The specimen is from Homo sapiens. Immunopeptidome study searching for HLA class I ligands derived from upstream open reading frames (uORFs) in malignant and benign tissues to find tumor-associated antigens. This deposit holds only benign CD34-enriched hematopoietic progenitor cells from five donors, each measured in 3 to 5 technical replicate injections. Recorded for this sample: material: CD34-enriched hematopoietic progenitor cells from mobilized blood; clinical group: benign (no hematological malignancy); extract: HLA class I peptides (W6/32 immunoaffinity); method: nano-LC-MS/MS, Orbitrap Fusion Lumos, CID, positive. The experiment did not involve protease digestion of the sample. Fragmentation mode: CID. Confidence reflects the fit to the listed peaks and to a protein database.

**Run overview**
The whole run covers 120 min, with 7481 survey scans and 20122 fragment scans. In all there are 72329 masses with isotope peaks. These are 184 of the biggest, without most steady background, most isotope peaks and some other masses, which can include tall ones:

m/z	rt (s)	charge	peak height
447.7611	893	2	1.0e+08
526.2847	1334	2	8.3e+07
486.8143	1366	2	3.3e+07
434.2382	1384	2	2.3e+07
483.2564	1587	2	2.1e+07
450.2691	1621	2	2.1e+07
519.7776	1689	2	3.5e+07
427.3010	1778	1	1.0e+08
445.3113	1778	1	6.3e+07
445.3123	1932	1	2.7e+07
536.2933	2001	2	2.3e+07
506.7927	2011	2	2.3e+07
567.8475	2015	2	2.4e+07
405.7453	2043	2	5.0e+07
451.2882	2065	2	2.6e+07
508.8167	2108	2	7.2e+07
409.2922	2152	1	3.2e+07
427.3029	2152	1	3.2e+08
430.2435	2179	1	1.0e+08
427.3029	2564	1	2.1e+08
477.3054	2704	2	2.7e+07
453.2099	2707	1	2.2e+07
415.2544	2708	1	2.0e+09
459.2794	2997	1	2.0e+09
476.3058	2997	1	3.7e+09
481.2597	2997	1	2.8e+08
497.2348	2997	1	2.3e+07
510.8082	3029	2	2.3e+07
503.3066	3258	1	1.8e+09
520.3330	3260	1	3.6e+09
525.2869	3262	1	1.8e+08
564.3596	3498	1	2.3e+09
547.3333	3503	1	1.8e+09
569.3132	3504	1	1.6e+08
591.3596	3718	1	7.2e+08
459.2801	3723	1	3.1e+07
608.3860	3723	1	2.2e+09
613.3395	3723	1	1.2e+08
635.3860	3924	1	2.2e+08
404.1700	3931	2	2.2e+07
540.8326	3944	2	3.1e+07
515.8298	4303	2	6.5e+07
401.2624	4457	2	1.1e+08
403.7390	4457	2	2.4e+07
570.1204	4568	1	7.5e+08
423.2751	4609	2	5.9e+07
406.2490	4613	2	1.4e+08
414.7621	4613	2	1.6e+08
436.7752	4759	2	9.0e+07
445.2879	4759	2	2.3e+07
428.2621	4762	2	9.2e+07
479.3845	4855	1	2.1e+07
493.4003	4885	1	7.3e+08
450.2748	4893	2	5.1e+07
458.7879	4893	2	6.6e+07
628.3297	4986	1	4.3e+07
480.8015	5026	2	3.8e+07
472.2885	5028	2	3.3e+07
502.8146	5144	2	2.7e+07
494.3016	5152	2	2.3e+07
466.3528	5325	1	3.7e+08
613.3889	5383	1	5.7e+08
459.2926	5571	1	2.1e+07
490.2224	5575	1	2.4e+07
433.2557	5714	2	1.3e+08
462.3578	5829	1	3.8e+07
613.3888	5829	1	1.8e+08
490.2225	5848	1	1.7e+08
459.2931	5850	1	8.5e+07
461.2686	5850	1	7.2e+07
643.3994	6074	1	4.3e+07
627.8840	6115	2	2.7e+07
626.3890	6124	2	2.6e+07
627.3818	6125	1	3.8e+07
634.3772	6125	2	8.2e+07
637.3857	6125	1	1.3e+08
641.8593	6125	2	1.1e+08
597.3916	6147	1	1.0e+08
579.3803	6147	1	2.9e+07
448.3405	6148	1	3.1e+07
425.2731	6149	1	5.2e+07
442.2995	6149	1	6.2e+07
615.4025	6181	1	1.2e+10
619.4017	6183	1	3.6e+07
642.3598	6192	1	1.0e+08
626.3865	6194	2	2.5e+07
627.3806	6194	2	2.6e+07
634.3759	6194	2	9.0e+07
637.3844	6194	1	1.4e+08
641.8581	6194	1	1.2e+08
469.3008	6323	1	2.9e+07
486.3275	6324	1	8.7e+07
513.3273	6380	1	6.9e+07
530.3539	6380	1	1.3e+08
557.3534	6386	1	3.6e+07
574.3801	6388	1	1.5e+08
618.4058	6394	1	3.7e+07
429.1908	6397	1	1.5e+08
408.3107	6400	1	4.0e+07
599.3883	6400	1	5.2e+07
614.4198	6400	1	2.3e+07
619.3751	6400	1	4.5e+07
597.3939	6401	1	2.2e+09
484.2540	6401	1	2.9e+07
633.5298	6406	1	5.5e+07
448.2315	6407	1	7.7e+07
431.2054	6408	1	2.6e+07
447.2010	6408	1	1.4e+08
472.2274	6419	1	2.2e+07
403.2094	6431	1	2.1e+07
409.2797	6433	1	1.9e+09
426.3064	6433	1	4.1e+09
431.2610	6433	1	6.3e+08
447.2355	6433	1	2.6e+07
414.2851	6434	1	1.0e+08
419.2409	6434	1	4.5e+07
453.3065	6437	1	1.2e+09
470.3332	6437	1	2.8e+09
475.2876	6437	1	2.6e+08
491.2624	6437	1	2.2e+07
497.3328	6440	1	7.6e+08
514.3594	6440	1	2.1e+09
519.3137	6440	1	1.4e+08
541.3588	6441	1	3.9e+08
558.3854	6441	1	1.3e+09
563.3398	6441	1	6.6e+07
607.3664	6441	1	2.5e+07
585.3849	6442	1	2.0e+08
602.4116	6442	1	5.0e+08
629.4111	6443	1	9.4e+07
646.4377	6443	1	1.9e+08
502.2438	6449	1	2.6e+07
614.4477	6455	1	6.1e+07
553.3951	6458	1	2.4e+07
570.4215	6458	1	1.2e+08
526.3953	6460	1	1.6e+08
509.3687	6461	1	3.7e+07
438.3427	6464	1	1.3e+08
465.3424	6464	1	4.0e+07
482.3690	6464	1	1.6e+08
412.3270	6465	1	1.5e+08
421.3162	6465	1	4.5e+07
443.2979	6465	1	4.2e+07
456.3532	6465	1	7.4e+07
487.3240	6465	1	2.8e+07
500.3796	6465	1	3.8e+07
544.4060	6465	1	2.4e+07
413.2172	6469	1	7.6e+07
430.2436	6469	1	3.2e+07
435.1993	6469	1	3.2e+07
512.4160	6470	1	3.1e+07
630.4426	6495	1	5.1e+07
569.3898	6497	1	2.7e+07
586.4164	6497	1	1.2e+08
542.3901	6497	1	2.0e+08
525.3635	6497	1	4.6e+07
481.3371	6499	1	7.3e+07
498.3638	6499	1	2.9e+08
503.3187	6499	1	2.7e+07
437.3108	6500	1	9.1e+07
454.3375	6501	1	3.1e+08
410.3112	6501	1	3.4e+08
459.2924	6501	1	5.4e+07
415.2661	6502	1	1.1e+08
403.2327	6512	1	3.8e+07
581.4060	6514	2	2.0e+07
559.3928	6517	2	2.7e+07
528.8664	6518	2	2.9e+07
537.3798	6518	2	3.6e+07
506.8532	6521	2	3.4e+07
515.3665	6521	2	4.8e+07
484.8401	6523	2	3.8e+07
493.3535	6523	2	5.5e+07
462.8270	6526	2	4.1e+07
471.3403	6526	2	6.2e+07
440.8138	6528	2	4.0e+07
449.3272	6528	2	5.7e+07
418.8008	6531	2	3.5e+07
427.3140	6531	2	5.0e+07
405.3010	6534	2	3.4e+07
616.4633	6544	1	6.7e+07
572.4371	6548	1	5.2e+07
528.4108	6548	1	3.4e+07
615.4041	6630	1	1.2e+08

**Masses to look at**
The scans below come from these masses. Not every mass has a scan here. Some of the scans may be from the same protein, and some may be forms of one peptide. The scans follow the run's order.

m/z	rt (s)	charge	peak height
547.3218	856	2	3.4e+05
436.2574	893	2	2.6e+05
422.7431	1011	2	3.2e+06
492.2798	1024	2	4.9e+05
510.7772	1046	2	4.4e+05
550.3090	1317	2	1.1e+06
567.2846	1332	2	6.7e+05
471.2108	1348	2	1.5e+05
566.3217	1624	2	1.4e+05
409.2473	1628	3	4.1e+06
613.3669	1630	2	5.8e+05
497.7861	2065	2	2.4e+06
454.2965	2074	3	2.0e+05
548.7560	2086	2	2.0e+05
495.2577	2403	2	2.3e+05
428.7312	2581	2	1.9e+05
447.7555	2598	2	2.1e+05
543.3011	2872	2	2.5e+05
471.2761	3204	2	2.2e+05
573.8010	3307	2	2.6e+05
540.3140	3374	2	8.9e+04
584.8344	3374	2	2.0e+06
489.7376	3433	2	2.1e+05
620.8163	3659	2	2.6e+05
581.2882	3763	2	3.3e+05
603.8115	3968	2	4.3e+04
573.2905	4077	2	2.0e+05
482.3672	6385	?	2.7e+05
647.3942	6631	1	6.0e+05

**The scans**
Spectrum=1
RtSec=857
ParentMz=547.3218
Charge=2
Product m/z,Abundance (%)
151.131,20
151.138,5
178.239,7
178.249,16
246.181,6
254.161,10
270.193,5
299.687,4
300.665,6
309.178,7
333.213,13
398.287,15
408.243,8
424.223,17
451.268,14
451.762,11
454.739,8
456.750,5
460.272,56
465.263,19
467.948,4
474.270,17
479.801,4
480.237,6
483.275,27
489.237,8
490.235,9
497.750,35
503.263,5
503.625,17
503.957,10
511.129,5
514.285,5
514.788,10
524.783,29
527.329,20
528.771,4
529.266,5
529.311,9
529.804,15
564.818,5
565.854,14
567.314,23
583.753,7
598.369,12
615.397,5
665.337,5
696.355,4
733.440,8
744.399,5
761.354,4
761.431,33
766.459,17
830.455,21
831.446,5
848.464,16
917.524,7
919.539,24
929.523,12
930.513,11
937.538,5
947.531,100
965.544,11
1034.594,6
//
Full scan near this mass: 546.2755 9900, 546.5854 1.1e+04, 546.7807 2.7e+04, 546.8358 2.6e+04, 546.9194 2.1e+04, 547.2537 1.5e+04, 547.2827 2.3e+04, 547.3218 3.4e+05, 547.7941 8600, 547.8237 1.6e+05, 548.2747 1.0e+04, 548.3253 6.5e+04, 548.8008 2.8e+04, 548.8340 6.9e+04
Candidate: RLKEAYSVK, 99%
Protein: Pre-mRNA-processing-splicing factor 8 (PRPF8, Q6P2Q9)
Ions assigned:
246.181	y2
270.193	b2
299.687	b5++
333.213	y3
398.287	b3
460.272	y8-H2O++
465.263	b8-H2O++
474.270	b8++
527.329	b4
567.314	y5
598.369	b5
696.355	y6
733.440	a6
744.399	b6-NH3
761.431	b6
830.455	b7-H2O
831.446	b7-NH3
848.464	b7
919.539	a8
929.523	b8-H2O
930.513	b8-NH3
937.538	y8
947.531	b8

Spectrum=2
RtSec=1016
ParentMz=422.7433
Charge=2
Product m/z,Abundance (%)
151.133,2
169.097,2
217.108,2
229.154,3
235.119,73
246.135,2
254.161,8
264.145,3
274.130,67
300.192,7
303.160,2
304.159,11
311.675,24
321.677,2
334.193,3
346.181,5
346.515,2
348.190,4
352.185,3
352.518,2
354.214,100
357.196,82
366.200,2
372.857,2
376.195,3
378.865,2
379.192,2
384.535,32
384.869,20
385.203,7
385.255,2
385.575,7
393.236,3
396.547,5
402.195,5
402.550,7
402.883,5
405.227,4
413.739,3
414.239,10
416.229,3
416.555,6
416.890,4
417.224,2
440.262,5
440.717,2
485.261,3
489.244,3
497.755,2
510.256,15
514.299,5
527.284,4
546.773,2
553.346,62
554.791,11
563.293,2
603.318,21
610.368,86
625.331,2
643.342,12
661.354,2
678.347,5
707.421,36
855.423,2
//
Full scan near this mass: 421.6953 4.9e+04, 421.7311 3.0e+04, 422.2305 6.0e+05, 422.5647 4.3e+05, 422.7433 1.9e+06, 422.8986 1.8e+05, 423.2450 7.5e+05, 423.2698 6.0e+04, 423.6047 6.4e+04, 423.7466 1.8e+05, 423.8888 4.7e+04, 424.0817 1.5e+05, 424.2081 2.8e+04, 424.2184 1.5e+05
Candidate: HPGPRPAL, 99%
Protein: Lysine-specific demethylase 5B (KDM5B, Q9UGL1)
Ions assigned:
169.097	int(PA)
217.108	b2-H2O
235.119	b2
264.145	a3
274.130	b3-H2O
300.192	y3
321.677	b6++
348.190	b7-H2O++
354.214	y7++
357.196	b7++
413.739	parent-H2O++
527.284	b5-H2O
553.346	y5
610.368	y6
707.421	y7
Looks chimeric with: RPRPDEERPL (3+), giving y2 229.154, b2 254.161, y3 385.255, y4 514.299, y5 643.342, y7 855.423

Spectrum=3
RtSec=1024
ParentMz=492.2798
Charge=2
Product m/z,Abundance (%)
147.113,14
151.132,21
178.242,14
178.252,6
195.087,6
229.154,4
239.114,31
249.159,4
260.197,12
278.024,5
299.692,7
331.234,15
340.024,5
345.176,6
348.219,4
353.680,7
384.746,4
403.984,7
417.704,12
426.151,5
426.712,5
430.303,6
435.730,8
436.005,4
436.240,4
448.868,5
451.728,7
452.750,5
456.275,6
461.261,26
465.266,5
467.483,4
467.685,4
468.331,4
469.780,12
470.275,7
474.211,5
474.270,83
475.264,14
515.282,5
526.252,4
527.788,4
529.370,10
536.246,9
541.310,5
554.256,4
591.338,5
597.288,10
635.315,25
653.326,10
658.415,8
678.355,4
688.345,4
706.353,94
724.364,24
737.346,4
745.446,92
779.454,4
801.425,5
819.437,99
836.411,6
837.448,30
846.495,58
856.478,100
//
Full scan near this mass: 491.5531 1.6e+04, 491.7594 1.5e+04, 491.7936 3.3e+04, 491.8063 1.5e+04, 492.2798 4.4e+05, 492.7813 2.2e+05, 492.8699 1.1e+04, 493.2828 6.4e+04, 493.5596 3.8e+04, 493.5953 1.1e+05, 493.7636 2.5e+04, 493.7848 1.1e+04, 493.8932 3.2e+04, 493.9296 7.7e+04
Candidate: HTSEVVAIK, 99%
Protein: Serine/threonine-protein kinase TAO3 (TAOK3, Q9H2K8)
Ions assigned:
147.113	y1
239.114	b2
260.197	y2
331.234	y3
353.680	b7-H2O++
430.303	y4
529.370	y5
536.246	b5-H2O
554.256	b5
635.315	b6-H2O
653.326	b6
658.415	y6
706.353	b7-H2O
724.364	b7
745.446	y7
819.437	b8-H2O
837.448	b8
846.495	y8

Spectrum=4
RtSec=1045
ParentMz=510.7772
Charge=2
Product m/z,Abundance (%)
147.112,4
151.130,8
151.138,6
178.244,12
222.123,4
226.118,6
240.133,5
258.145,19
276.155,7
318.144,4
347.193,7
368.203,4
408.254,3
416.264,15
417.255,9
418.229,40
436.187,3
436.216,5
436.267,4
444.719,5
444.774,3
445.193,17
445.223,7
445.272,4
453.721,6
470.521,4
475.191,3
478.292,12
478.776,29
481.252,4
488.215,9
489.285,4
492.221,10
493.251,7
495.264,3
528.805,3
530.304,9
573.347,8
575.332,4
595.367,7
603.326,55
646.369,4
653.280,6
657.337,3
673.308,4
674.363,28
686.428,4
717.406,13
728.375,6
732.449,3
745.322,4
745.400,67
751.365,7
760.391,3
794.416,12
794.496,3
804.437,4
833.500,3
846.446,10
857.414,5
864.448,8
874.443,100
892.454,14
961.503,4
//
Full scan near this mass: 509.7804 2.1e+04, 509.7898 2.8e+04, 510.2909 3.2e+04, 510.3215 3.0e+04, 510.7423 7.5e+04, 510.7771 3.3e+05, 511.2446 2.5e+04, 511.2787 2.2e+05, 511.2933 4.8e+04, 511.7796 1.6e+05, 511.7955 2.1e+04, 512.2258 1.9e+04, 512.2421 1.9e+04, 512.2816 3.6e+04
Candidate: RIFGEAAEK, 99%
Protein: Neurofibromin (NF1, P21359)
Ions assigned:
147.112	y1
258.145	y2-H2O
276.155	y2
347.193	y3
418.229	y4
575.332	a5
603.326	b5
646.369	a6
657.337	b6-NH3
674.363	b6
717.406	a7
728.375	b7-NH3
745.400	b7
751.365	y7
846.446	a8
857.414	b8-NH3
864.448	y8
874.443	b8

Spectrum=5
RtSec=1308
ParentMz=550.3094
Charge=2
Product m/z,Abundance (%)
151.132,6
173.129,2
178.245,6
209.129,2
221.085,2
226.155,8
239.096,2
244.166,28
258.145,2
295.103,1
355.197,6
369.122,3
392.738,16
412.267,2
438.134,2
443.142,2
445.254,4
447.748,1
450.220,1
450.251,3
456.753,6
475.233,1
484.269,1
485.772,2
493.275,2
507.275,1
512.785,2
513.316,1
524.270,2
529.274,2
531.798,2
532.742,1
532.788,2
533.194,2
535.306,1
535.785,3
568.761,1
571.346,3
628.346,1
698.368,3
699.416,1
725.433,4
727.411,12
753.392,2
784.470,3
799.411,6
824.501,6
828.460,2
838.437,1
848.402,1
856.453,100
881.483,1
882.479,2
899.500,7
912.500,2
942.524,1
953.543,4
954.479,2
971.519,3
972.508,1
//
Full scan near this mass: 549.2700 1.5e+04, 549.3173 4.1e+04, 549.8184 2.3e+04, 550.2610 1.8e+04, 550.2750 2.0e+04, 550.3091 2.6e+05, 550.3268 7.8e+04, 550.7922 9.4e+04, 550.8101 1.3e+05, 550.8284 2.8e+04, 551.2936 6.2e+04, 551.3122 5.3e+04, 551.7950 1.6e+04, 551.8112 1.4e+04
Candidate: SIDGRVVEPK, 99%
Protein: Heterogeneous nuclear ribonucleoproteins A2/B1 (HNRNPA2B1, P22626)
Ions assigned:
173.129	a2
226.155	y2-H2O
244.166	y2
355.197	y3-H2O
392.738	y7++
412.267	int(GRVV)
450.251	y8++
529.274	b5
571.346	y5
628.346	b6
699.416	a7
727.411	b7
784.470	y7
828.460	a8
838.437	b8-H2O
856.453	b8
881.483	y8-H2O
899.500	y8

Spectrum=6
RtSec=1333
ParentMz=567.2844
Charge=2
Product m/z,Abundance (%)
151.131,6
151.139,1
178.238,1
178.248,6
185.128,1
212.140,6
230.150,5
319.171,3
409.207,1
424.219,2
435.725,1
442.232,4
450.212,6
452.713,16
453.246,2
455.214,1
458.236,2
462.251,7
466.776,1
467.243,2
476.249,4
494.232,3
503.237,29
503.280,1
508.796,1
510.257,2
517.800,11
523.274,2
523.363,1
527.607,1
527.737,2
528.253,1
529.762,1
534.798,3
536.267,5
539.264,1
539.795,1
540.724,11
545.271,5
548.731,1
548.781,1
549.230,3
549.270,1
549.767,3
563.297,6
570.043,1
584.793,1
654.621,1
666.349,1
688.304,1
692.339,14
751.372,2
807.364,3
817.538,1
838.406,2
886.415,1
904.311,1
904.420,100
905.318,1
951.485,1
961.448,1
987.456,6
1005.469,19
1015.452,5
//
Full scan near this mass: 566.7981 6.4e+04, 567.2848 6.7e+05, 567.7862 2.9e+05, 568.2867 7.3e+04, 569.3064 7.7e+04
Candidate: KTPDEIMSGR, 99%
Protein: Transcription factor ETV6 (ETV6, P41212)
Ions assigned:
212.140	b2-H2O
230.150	b2
319.171	y3
424.219	b4-H2O
442.232	b4
450.212	y4
452.713	y8++
455.214	int(PDEI)
494.232	y9-H2O++
503.237	y9++
563.297	y5
666.349	b6-H2O
692.339	y6
807.364	y7
886.415	y8-H2O
904.420	y8
987.456	y9-H2O
1005.469	y9

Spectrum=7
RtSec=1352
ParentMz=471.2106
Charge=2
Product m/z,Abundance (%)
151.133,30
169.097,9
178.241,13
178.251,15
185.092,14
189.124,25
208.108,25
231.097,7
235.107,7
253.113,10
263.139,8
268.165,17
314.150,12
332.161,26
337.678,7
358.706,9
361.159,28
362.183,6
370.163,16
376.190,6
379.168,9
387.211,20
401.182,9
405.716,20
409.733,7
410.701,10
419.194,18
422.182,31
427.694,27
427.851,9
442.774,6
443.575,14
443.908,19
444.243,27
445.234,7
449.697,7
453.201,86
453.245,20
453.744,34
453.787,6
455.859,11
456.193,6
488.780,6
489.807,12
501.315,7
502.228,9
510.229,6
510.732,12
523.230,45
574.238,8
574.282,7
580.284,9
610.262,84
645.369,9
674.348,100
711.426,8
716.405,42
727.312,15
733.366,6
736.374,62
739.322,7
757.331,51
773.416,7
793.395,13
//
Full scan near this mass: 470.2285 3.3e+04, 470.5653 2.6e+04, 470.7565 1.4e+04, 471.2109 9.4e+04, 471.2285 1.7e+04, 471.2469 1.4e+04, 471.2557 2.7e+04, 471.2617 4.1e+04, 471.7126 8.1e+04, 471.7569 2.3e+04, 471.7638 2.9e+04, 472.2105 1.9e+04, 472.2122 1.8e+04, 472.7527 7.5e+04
Candidate: SPFSTGRSC, 99%
Protein: Lysine-specific demethylase 5B (KDM5B, Q9UGL1)
Ions assigned:
185.092	b2
253.113	y5-H2O++
314.150	b3-H2O
332.161	b3
370.163	y7-H2O++
379.168	y7++
401.182	b4-H2O
410.701	b8++
419.194	b4
422.182	y4
427.694	y8++
502.228	b5-H2O
523.230	y5
610.262	y6
733.366	b7
739.322	y7-H2O
757.331	y7

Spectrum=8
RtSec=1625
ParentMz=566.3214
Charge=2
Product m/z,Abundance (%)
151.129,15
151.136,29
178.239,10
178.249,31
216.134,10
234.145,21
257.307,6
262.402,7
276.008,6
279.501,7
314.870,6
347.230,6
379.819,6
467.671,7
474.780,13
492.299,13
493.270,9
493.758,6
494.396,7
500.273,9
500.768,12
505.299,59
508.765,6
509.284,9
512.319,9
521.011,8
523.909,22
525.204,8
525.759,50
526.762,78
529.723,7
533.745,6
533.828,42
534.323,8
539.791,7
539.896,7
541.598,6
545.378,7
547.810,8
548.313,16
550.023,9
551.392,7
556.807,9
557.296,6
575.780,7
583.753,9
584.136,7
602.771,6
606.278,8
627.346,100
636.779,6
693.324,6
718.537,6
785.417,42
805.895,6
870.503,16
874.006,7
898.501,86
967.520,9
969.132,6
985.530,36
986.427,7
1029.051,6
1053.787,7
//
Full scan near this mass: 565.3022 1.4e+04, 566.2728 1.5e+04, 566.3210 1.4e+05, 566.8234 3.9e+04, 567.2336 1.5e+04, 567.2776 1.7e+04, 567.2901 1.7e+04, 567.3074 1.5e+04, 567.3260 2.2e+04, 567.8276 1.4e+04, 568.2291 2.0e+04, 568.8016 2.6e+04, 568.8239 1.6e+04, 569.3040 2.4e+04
Candidate: RLLEDSALSK, 98%
Protein: SWI/SNF-related matrix-associated actin-dependent regulator of chromatin subfamily D member 1 (SMARCD1, Q96GM5)
Ions assigned:
216.134	y2-H2O
234.145	y2
347.230	y3
493.270	b9++
505.299	y5
512.319	b4
627.346	b5
785.417	b7
870.503	a8
898.501	b8
967.520	b9-H2O
985.530	b9

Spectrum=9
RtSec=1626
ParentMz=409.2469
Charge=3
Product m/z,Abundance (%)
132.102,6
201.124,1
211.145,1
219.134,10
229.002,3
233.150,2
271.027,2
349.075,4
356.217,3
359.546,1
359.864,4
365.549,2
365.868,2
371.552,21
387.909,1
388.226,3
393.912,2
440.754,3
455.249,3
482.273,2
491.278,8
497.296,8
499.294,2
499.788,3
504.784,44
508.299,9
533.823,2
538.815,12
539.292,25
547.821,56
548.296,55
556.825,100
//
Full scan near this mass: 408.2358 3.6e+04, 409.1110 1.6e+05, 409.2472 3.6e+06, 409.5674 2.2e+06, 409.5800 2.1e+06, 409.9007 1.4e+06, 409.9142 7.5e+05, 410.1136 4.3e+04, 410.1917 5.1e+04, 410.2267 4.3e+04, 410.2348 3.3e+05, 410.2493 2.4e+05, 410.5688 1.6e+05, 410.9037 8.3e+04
Candidate: IPQKQREITL, 99%
Protein: Nucleolar RNA helicase 2 (DDX21, Q9NR30)
Ions assigned:
132.102	y1
211.145	b2
233.150	y2
371.552	y9+++
440.754	b7++
482.273	int(PQKQ)
497.296	b8++
499.294	y8-H2O++
499.788	y8-NH3++
508.299	y8++
538.815	b9-H2O++
547.821	b9++
556.825	y9++

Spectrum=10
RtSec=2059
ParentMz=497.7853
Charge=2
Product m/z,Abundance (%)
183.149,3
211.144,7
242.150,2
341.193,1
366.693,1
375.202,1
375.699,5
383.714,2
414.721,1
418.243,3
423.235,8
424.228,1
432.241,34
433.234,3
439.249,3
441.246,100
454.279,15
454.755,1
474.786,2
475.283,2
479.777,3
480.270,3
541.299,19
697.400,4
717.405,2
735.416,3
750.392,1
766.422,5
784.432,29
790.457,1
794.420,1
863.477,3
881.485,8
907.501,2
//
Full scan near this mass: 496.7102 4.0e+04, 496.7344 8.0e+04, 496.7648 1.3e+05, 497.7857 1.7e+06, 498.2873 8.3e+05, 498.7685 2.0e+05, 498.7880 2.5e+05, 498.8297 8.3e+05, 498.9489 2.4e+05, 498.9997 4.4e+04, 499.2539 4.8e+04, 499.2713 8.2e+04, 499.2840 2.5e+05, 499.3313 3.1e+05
Candidate: LPSRPPSQL, 99%
Protein: Zinc finger protein 496 (ZNF496, Q96IT1)
Ions assigned:
183.149	a2
211.144	b2
242.150	y2-H2O
341.193	int(PSR)
383.714	y7-H2O++
423.235	b8-H2O++
432.241	b8++
441.246	y8++
454.279	b4
541.299	y5
697.400	y6
717.405	b7-H2O
735.416	b7
766.422	y7-H2O
784.432	y7
863.477	b8
881.485	y8

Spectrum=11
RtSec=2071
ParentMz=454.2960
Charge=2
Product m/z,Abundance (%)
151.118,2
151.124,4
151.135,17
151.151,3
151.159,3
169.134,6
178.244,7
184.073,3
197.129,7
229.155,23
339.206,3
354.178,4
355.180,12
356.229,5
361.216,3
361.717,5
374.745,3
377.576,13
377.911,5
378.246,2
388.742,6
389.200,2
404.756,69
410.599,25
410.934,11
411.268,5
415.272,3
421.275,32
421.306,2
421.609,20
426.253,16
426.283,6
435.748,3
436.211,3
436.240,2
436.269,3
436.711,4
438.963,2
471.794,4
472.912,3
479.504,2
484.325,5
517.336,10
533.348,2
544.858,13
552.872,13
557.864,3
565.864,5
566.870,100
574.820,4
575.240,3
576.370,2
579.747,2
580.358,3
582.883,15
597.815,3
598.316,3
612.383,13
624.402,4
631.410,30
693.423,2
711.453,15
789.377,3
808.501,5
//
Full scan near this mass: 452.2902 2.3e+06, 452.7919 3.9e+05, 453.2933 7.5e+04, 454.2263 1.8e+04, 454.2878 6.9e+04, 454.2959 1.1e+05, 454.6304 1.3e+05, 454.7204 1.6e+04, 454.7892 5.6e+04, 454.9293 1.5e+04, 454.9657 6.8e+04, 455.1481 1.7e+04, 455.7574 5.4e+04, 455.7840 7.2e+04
Candidate: VPARRLPV, 40% / VPAVRRLP, 10% / something else, 50%
Different peptides fit this precursor.
Protein: Sentrin-specific protease 3 (SENP3, Q9H4L4), if the peptide is right
Ions assigned, assuming the first:
169.134	a2
197.129	b2
356.229	y6++
404.756	y7++
484.325	y4
580.358	b5
711.453	y6
808.501	y7

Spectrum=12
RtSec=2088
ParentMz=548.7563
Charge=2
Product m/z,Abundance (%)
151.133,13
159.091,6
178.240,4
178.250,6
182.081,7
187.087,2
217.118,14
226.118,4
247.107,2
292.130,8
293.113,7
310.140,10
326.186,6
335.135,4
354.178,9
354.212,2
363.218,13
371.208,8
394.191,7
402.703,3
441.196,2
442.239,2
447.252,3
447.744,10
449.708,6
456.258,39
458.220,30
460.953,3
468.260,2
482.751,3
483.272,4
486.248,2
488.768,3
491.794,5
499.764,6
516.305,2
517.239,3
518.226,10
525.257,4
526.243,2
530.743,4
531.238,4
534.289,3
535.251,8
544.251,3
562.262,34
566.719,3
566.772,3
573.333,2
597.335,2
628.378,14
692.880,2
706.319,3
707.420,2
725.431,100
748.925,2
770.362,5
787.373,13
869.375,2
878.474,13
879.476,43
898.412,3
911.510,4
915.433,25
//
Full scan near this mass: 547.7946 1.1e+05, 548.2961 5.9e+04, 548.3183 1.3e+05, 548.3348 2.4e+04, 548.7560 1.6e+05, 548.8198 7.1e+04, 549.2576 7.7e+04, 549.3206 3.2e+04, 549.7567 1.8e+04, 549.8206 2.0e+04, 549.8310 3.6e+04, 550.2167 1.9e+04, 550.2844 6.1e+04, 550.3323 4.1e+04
Candidate: QVYGNPQQY, 99%
Protein: Nucleolysin TIAR (TIAL1, Q01085)
Ions assigned:
182.081	y1
292.130	y2-H2O
293.113	y2-NH3
310.140	y2
335.135	int(YGN)
354.178	int(PQQ)
517.239	y4-H2O
518.226	y4-NH3
535.251	y4
544.251	b5-H2O
562.262	b5
706.319	y6
787.373	b7
869.375	y7
898.412	b8-NH3
915.433	b8

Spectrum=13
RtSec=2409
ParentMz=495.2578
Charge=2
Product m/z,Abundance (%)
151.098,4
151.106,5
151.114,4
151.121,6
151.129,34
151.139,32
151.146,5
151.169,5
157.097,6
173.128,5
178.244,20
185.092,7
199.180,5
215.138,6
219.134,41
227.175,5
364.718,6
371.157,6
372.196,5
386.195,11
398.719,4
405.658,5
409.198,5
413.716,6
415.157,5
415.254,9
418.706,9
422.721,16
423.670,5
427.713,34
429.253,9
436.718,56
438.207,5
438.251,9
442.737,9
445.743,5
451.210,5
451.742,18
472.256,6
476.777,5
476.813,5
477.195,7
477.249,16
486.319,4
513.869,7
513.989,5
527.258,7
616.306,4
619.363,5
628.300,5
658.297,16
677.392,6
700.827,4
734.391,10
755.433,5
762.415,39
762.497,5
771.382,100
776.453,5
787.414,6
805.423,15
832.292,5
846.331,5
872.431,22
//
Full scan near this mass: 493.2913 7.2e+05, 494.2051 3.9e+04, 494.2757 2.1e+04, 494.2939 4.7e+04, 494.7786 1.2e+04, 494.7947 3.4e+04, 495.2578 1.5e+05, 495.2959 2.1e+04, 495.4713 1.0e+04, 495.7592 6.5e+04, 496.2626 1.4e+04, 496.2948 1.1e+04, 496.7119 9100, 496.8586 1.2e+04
Candidate: SPADRMLTV, 99%
Protein: Speckle targeted PIP5K1A-regulated poly(A) polymerase (TUT1, Q9H6E5)
Ions assigned:
157.097	a2
185.092	b2
215.138	int(LT)
219.134	y2
371.157	b4
386.195	b7++
427.713	b8-H2O++
436.718	b8++
442.737	y8-H2O++
451.742	y8++
527.258	b5
619.363	y5
658.297	b6
734.391	y6
771.382	b7
787.414	y7-H2O
805.423	y7
872.431	b8

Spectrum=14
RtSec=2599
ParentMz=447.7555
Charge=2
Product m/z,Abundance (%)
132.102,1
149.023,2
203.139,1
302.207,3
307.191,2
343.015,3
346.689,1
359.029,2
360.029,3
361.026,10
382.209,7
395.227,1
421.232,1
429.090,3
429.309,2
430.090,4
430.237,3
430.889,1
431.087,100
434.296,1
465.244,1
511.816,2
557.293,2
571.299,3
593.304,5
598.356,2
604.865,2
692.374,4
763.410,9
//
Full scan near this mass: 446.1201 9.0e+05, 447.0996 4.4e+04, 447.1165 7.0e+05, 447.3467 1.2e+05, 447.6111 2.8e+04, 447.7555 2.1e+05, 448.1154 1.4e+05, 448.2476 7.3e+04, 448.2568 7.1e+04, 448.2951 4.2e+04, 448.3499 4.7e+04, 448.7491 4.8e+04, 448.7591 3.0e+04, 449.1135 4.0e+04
Candidate: APQPAQVAL, 90%
Protein: E1A-binding protein p400 (EP400, Q96L91)
Ions assigned:
132.102	y1
203.139	y2
302.207	y3
465.244	b5
593.304	b6
598.356	y6
692.374	b7
763.410	b8

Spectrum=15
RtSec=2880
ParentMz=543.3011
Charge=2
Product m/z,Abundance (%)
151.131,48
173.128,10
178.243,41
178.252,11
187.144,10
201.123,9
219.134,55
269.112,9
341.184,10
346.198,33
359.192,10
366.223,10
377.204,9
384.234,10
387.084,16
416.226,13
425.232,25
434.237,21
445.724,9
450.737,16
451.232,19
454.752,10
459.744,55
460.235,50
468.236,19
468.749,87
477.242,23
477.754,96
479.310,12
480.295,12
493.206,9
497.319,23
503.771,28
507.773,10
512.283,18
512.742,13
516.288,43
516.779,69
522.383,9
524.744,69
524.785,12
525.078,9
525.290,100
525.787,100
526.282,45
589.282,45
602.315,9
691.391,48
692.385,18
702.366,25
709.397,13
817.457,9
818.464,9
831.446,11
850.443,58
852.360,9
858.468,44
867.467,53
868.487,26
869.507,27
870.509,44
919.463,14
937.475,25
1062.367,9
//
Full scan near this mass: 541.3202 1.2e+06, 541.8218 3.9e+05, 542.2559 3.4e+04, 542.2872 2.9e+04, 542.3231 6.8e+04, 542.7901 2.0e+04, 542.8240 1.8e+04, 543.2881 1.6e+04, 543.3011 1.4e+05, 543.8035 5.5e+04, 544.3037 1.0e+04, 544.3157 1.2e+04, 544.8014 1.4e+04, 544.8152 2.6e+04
Candidate: QVRLPDGTSL, 99%
Protein: UBX domain-containing protein 1 (UBXN1, Q04323)
Ions assigned:
201.123	y2-H2O
219.134	y2
346.198	b6-H2O++
359.192	y4-H2O
366.223	b3-H2O
377.204	y4
384.234	b3
425.232	b8-H2O++
434.237	b8++
468.749	b9-H2O++
477.754	b9++
479.310	b4-H2O
480.295	b4-NH3
497.319	b4
589.282	y6
691.391	b6-H2O
702.366	y7
709.397	b6
850.443	b8-NH3
858.468	y8
867.467	b8
937.475	b9-NH3

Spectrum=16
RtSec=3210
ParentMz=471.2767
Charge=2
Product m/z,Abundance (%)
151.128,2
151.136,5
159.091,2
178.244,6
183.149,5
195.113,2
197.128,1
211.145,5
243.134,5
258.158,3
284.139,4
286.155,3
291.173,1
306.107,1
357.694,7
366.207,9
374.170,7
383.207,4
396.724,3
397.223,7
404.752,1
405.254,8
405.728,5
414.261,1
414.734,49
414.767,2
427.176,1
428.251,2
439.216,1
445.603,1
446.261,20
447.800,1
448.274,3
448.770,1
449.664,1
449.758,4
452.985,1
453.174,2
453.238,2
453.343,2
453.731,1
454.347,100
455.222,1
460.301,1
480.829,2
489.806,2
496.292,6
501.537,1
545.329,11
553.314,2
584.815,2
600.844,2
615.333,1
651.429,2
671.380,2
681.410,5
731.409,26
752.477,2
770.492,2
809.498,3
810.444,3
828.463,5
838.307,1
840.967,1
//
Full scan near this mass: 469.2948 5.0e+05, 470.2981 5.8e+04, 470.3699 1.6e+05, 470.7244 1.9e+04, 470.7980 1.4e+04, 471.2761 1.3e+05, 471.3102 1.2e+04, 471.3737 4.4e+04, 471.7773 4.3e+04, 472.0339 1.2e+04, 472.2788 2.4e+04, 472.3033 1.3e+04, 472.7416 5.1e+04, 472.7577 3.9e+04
Candidate: LPWVGKEL, 99%
Protein: Nuclear cap-binding protein subunit 1 (NCBP1, Q09161)
Ions assigned:
159.091	imm(W)
183.149	a2
211.145	b2
243.134	y2-H2O
258.158	int(WV-CO)
284.139	int(PW)
286.155	int(WV)
357.694	y6-NH3++
366.207	y6++
383.207	int(PWV)
396.724	b7-H2O++
397.223	b3
405.728	b7++
414.734	y7++
428.251	y4-H2O
446.261	y4
496.292	b4
545.329	y5
553.314	b5
681.410	b6
731.409	y6
810.444	b7
828.463	y7

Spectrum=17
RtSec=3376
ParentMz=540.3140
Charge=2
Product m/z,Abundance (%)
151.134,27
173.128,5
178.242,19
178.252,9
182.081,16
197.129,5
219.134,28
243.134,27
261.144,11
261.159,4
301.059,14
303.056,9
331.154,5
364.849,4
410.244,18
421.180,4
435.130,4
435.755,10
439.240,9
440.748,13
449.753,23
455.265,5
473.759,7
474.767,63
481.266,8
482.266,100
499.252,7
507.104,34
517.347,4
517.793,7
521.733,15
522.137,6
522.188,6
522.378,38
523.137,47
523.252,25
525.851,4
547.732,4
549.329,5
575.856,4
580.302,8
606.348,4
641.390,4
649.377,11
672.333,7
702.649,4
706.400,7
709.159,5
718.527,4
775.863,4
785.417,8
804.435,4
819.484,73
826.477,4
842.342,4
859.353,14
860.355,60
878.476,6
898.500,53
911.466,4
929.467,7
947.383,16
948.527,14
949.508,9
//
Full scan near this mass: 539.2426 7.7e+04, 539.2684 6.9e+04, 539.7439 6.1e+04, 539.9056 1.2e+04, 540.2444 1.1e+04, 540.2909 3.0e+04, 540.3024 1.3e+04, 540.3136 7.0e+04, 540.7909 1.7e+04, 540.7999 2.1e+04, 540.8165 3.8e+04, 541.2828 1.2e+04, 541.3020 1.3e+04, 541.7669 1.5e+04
Candidate: RPANPLGIEI, 99%
Protein: Exocyst complex component 2 (EXOC2, Q96KP1)
Ions assigned:
243.134	y2-H2O
261.144	y2
410.244	b8++
439.240	b4
474.767	b9++
641.390	y6
649.377	b6
706.400	b7
819.484	b8
826.477	y8
948.527	b9

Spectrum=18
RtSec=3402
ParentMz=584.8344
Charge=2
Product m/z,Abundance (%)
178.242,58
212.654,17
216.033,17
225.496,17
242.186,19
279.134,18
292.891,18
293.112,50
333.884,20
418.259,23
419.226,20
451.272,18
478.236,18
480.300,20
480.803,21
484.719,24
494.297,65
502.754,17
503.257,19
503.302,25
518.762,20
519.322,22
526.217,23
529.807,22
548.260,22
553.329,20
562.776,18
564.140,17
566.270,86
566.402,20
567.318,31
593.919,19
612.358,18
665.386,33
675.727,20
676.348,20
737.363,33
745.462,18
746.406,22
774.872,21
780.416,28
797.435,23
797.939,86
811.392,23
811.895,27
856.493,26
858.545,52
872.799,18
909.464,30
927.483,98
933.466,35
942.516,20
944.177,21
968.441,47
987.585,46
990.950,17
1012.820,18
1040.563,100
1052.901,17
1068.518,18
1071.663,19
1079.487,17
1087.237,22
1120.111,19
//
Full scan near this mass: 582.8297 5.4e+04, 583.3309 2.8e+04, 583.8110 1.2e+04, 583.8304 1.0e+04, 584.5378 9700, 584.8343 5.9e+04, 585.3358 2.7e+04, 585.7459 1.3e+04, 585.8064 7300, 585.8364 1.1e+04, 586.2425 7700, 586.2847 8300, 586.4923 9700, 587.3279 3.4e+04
Candidate: KLFDKLLEY, 99%
Protein: Apoptosis inhibitor 5 (API5, Q9BZZ5)
Ions assigned:
242.186	b2
293.112	y2-H2O
494.297	b8++
665.386	y5
745.462	b6
780.416	y6
858.545	b7
909.464	y7-H2O
927.483	y7
987.585	b8
1040.563	y8

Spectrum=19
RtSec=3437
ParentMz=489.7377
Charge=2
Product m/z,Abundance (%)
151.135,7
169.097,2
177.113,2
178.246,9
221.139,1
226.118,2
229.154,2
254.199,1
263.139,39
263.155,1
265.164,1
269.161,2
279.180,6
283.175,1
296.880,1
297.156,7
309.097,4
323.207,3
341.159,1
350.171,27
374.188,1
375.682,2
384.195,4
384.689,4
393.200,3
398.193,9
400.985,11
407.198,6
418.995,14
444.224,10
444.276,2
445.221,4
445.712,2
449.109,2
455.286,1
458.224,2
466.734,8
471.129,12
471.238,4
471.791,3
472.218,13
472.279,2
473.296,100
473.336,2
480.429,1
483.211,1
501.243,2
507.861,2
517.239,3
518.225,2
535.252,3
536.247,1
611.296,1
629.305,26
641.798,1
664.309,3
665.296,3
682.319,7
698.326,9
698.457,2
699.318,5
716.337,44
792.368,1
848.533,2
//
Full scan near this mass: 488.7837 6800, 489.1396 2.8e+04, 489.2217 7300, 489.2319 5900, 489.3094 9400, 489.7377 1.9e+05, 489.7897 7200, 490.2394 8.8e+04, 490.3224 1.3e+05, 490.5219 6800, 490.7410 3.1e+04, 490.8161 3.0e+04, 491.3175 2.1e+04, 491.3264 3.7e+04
Candidate: APGAFGQSPF, 99%
Protein: Far upstream element-binding protein 3 (FUBP3, Q96I24)
Ions assigned:
169.097	b2
226.118	b3
263.139	y2
269.161	a4
297.156	b4
350.171	y3
444.224	b5
501.243	b6
517.239	y5-H2O
518.225	y5-NH3
535.252	y5
611.296	b7-H2O
629.305	b7
664.309	y6-H2O
665.296	y6-NH3
682.319	y6
698.326	b8-H2O
716.337	b8
792.368	y8-H2O

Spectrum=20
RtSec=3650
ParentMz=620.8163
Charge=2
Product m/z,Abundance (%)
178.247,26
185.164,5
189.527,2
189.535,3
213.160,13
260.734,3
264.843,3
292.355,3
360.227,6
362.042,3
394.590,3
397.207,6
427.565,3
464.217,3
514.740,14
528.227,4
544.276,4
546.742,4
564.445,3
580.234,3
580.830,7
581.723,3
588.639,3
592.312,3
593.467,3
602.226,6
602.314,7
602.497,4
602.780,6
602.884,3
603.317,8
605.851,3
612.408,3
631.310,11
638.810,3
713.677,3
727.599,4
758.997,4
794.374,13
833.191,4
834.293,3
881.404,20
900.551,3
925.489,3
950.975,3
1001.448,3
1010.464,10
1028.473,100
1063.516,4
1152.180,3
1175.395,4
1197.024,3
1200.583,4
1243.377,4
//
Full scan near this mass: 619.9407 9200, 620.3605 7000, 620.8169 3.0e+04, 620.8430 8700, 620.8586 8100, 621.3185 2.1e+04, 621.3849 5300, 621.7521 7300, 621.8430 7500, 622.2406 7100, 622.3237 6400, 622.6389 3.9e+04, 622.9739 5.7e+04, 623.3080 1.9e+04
Candidate: VLFSYSFSYK, 99%
Protein: ATP synthase F(0) complex subunit f, mitochondrial (ATP5MF, P56134)
Ions assigned:
185.164	a2
213.160	b2
360.227	b3
397.207	y3
514.740	y8++
544.276	y4
592.312	b5-H2O
631.310	y5
794.374	y6
881.404	y7
1010.464	y8-H2O
1028.473	y8

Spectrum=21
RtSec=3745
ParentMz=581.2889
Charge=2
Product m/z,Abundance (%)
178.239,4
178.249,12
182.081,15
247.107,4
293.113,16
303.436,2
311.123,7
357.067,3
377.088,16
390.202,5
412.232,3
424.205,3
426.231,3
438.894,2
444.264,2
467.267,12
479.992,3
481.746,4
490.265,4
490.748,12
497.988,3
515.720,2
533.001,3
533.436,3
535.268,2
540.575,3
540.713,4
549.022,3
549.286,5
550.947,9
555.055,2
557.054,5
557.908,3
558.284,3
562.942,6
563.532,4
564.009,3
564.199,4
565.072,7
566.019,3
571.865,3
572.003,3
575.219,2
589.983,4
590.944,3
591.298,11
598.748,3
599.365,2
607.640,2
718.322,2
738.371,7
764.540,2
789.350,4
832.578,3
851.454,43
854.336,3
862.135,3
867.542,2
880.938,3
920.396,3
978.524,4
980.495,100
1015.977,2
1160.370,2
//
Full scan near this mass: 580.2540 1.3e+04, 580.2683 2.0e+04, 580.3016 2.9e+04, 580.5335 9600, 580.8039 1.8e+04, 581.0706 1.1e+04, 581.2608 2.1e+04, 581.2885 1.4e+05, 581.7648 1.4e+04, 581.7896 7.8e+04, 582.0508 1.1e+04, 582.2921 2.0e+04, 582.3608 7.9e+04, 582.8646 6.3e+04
Candidate: KLMAM[Oxidation]FLEY, 99%
Protein: ER degradation-enhancing alpha-mannosidase-like protein 2 (EDEM2, Q9BV94)
Ions assigned:
182.081	y1
293.113	y2-H2O
311.123	y2
390.202	int(FLE)
424.205	y3
426.231	b7++
444.264	b4
481.746	b8-H2O++
490.748	b8++
549.286	parent-CH4SO++
591.298	b5
718.322	y5
738.371	b6
789.350	y6
851.454	b7
920.396	y7
980.495	b8

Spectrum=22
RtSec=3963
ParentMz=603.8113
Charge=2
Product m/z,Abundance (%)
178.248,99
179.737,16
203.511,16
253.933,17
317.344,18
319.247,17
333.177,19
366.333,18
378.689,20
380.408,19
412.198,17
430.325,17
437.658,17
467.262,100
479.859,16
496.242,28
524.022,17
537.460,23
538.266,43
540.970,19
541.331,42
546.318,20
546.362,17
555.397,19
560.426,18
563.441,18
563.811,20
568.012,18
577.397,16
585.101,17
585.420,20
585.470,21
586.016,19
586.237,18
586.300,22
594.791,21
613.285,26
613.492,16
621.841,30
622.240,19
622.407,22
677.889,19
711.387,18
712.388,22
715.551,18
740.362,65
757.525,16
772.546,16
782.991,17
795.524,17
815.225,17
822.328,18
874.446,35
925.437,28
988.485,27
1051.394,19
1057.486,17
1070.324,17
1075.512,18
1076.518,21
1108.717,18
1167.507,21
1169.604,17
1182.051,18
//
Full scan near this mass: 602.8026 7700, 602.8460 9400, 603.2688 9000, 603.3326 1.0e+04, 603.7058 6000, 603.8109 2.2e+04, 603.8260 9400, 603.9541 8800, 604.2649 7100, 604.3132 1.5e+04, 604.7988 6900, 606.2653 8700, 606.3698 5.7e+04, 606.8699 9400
Candidate: APIGQPFYNSL, 99%
Protein: Pumilio homolog 2 (PUM2, Q8TB72)
Ions assigned:
333.177	y3
467.262	b5
496.242	y4
711.387	b7
740.362	y6
874.446	b8
925.437	y8
988.485	b9
1075.512	b10
1076.518	b10 13C

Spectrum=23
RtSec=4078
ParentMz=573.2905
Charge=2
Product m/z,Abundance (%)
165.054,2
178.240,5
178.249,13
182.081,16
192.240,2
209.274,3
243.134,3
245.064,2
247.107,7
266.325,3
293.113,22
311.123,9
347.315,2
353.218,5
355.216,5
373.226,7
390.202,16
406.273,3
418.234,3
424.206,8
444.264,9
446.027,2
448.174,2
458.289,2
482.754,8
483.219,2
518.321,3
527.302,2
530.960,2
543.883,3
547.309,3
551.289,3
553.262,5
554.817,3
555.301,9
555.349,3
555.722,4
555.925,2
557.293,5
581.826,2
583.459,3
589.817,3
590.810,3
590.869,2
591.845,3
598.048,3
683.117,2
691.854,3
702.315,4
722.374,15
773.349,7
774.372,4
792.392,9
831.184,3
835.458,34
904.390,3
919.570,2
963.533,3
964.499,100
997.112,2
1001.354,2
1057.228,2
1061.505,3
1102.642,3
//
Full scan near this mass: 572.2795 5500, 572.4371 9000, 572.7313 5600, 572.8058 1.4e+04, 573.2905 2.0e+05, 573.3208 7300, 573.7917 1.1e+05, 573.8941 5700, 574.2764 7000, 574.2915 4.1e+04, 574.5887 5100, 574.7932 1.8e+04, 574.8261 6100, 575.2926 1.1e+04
Against scan 21, the neutral mass is about 16.00 Da lighter. Shared peaks include scan 21's b4, y1, y2 and y3. Moved by the same mass, divided by the ion's charge: that scan's b6 to 722.374, b7 to 835.458, b7++ to 418.234, b8 to 964.499, b8++ to 482.754.
Candidate: KLMAMFLEY, 99%
Protein: ER degradation-enhancing alpha-mannosidase-like protein 2 (EDEM2, Q9BV94)
Ions assigned:
182.081	y1
243.134	int(LE)
293.113	y2-H2O
311.123	y2
355.216	b3-H2O
373.226	b3
390.202	int(FLE)
418.234	b7++
424.206	y3
444.264	b4
482.754	b8++
553.262	y4-H2O
557.293	b5-H2O
702.315	y5
722.374	b6
773.349	y6
835.458	b7
904.390	y7
964.499	b8

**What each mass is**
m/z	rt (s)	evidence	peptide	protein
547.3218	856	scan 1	RLKEAYSVK	PRPF8
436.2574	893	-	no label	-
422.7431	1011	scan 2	HPGPRPAL	KDM5B
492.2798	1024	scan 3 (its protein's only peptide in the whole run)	HTSEVVAIK	TAOK3 (rests on one peptide)
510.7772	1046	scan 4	RIFGEAAEK	NF1
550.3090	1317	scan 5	SIDGRVVEPK	HNRNPA2B1
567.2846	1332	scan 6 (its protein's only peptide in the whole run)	KTPDEIMSGR	ETV6 (rests on one peptide)
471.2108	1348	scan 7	SPFSTGRSC	KDM5B
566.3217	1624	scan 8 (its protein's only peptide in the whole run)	RLLEDSALSK	SMARCD1 (rests on one peptide)
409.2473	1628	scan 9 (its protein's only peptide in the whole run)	IPQKQREITL	DDX21 (rests on one peptide)
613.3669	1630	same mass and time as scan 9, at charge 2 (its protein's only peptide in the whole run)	IPQKQREITL	DDX21 (rests on one peptide)
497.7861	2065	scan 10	LPSRPPSQL	ZNF496
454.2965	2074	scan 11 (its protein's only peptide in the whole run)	VPARRLPV (only a guess)	SENP3, if the peptide is right (rests on one peptide)
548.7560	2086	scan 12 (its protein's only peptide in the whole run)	QVYGNPQQY	TIAL1 (rests on one peptide)
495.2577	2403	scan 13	SPADRMLTV	TUT1
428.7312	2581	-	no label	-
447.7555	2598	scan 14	APQPAQVAL	EP400
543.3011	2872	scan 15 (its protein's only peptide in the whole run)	QVRLPDGTSL	UBXN1 (rests on one peptide)
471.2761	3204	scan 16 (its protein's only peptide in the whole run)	LPWVGKEL	NCBP1 (rests on one peptide)
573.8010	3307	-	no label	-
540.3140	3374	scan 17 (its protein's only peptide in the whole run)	RPANPLGIEI	EXOC2 (rests on one peptide)
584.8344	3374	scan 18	KLFDKLLEY	API5
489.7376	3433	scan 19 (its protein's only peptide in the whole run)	APGAFGQSPF	FUBP3 (rests on one peptide)
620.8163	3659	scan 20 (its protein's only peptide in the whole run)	VLFSYSFSYK	ATP5MF (rests on one peptide)
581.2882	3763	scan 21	KLMAM[Oxidation]FLEY	EDEM2
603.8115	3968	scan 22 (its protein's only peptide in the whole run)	APIGQPFYNSL	PUM2 (rests on one peptide)
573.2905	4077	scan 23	KLMAMFLEY	EDEM2
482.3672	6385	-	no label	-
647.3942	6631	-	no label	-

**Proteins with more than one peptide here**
- Scans 2 and 7: 2 peptides of Lysine-specific demethylase 5B (KDM5B, Q9UGL1). These scans cover residues 8-15 and 1328-1336 of its 1544 residues.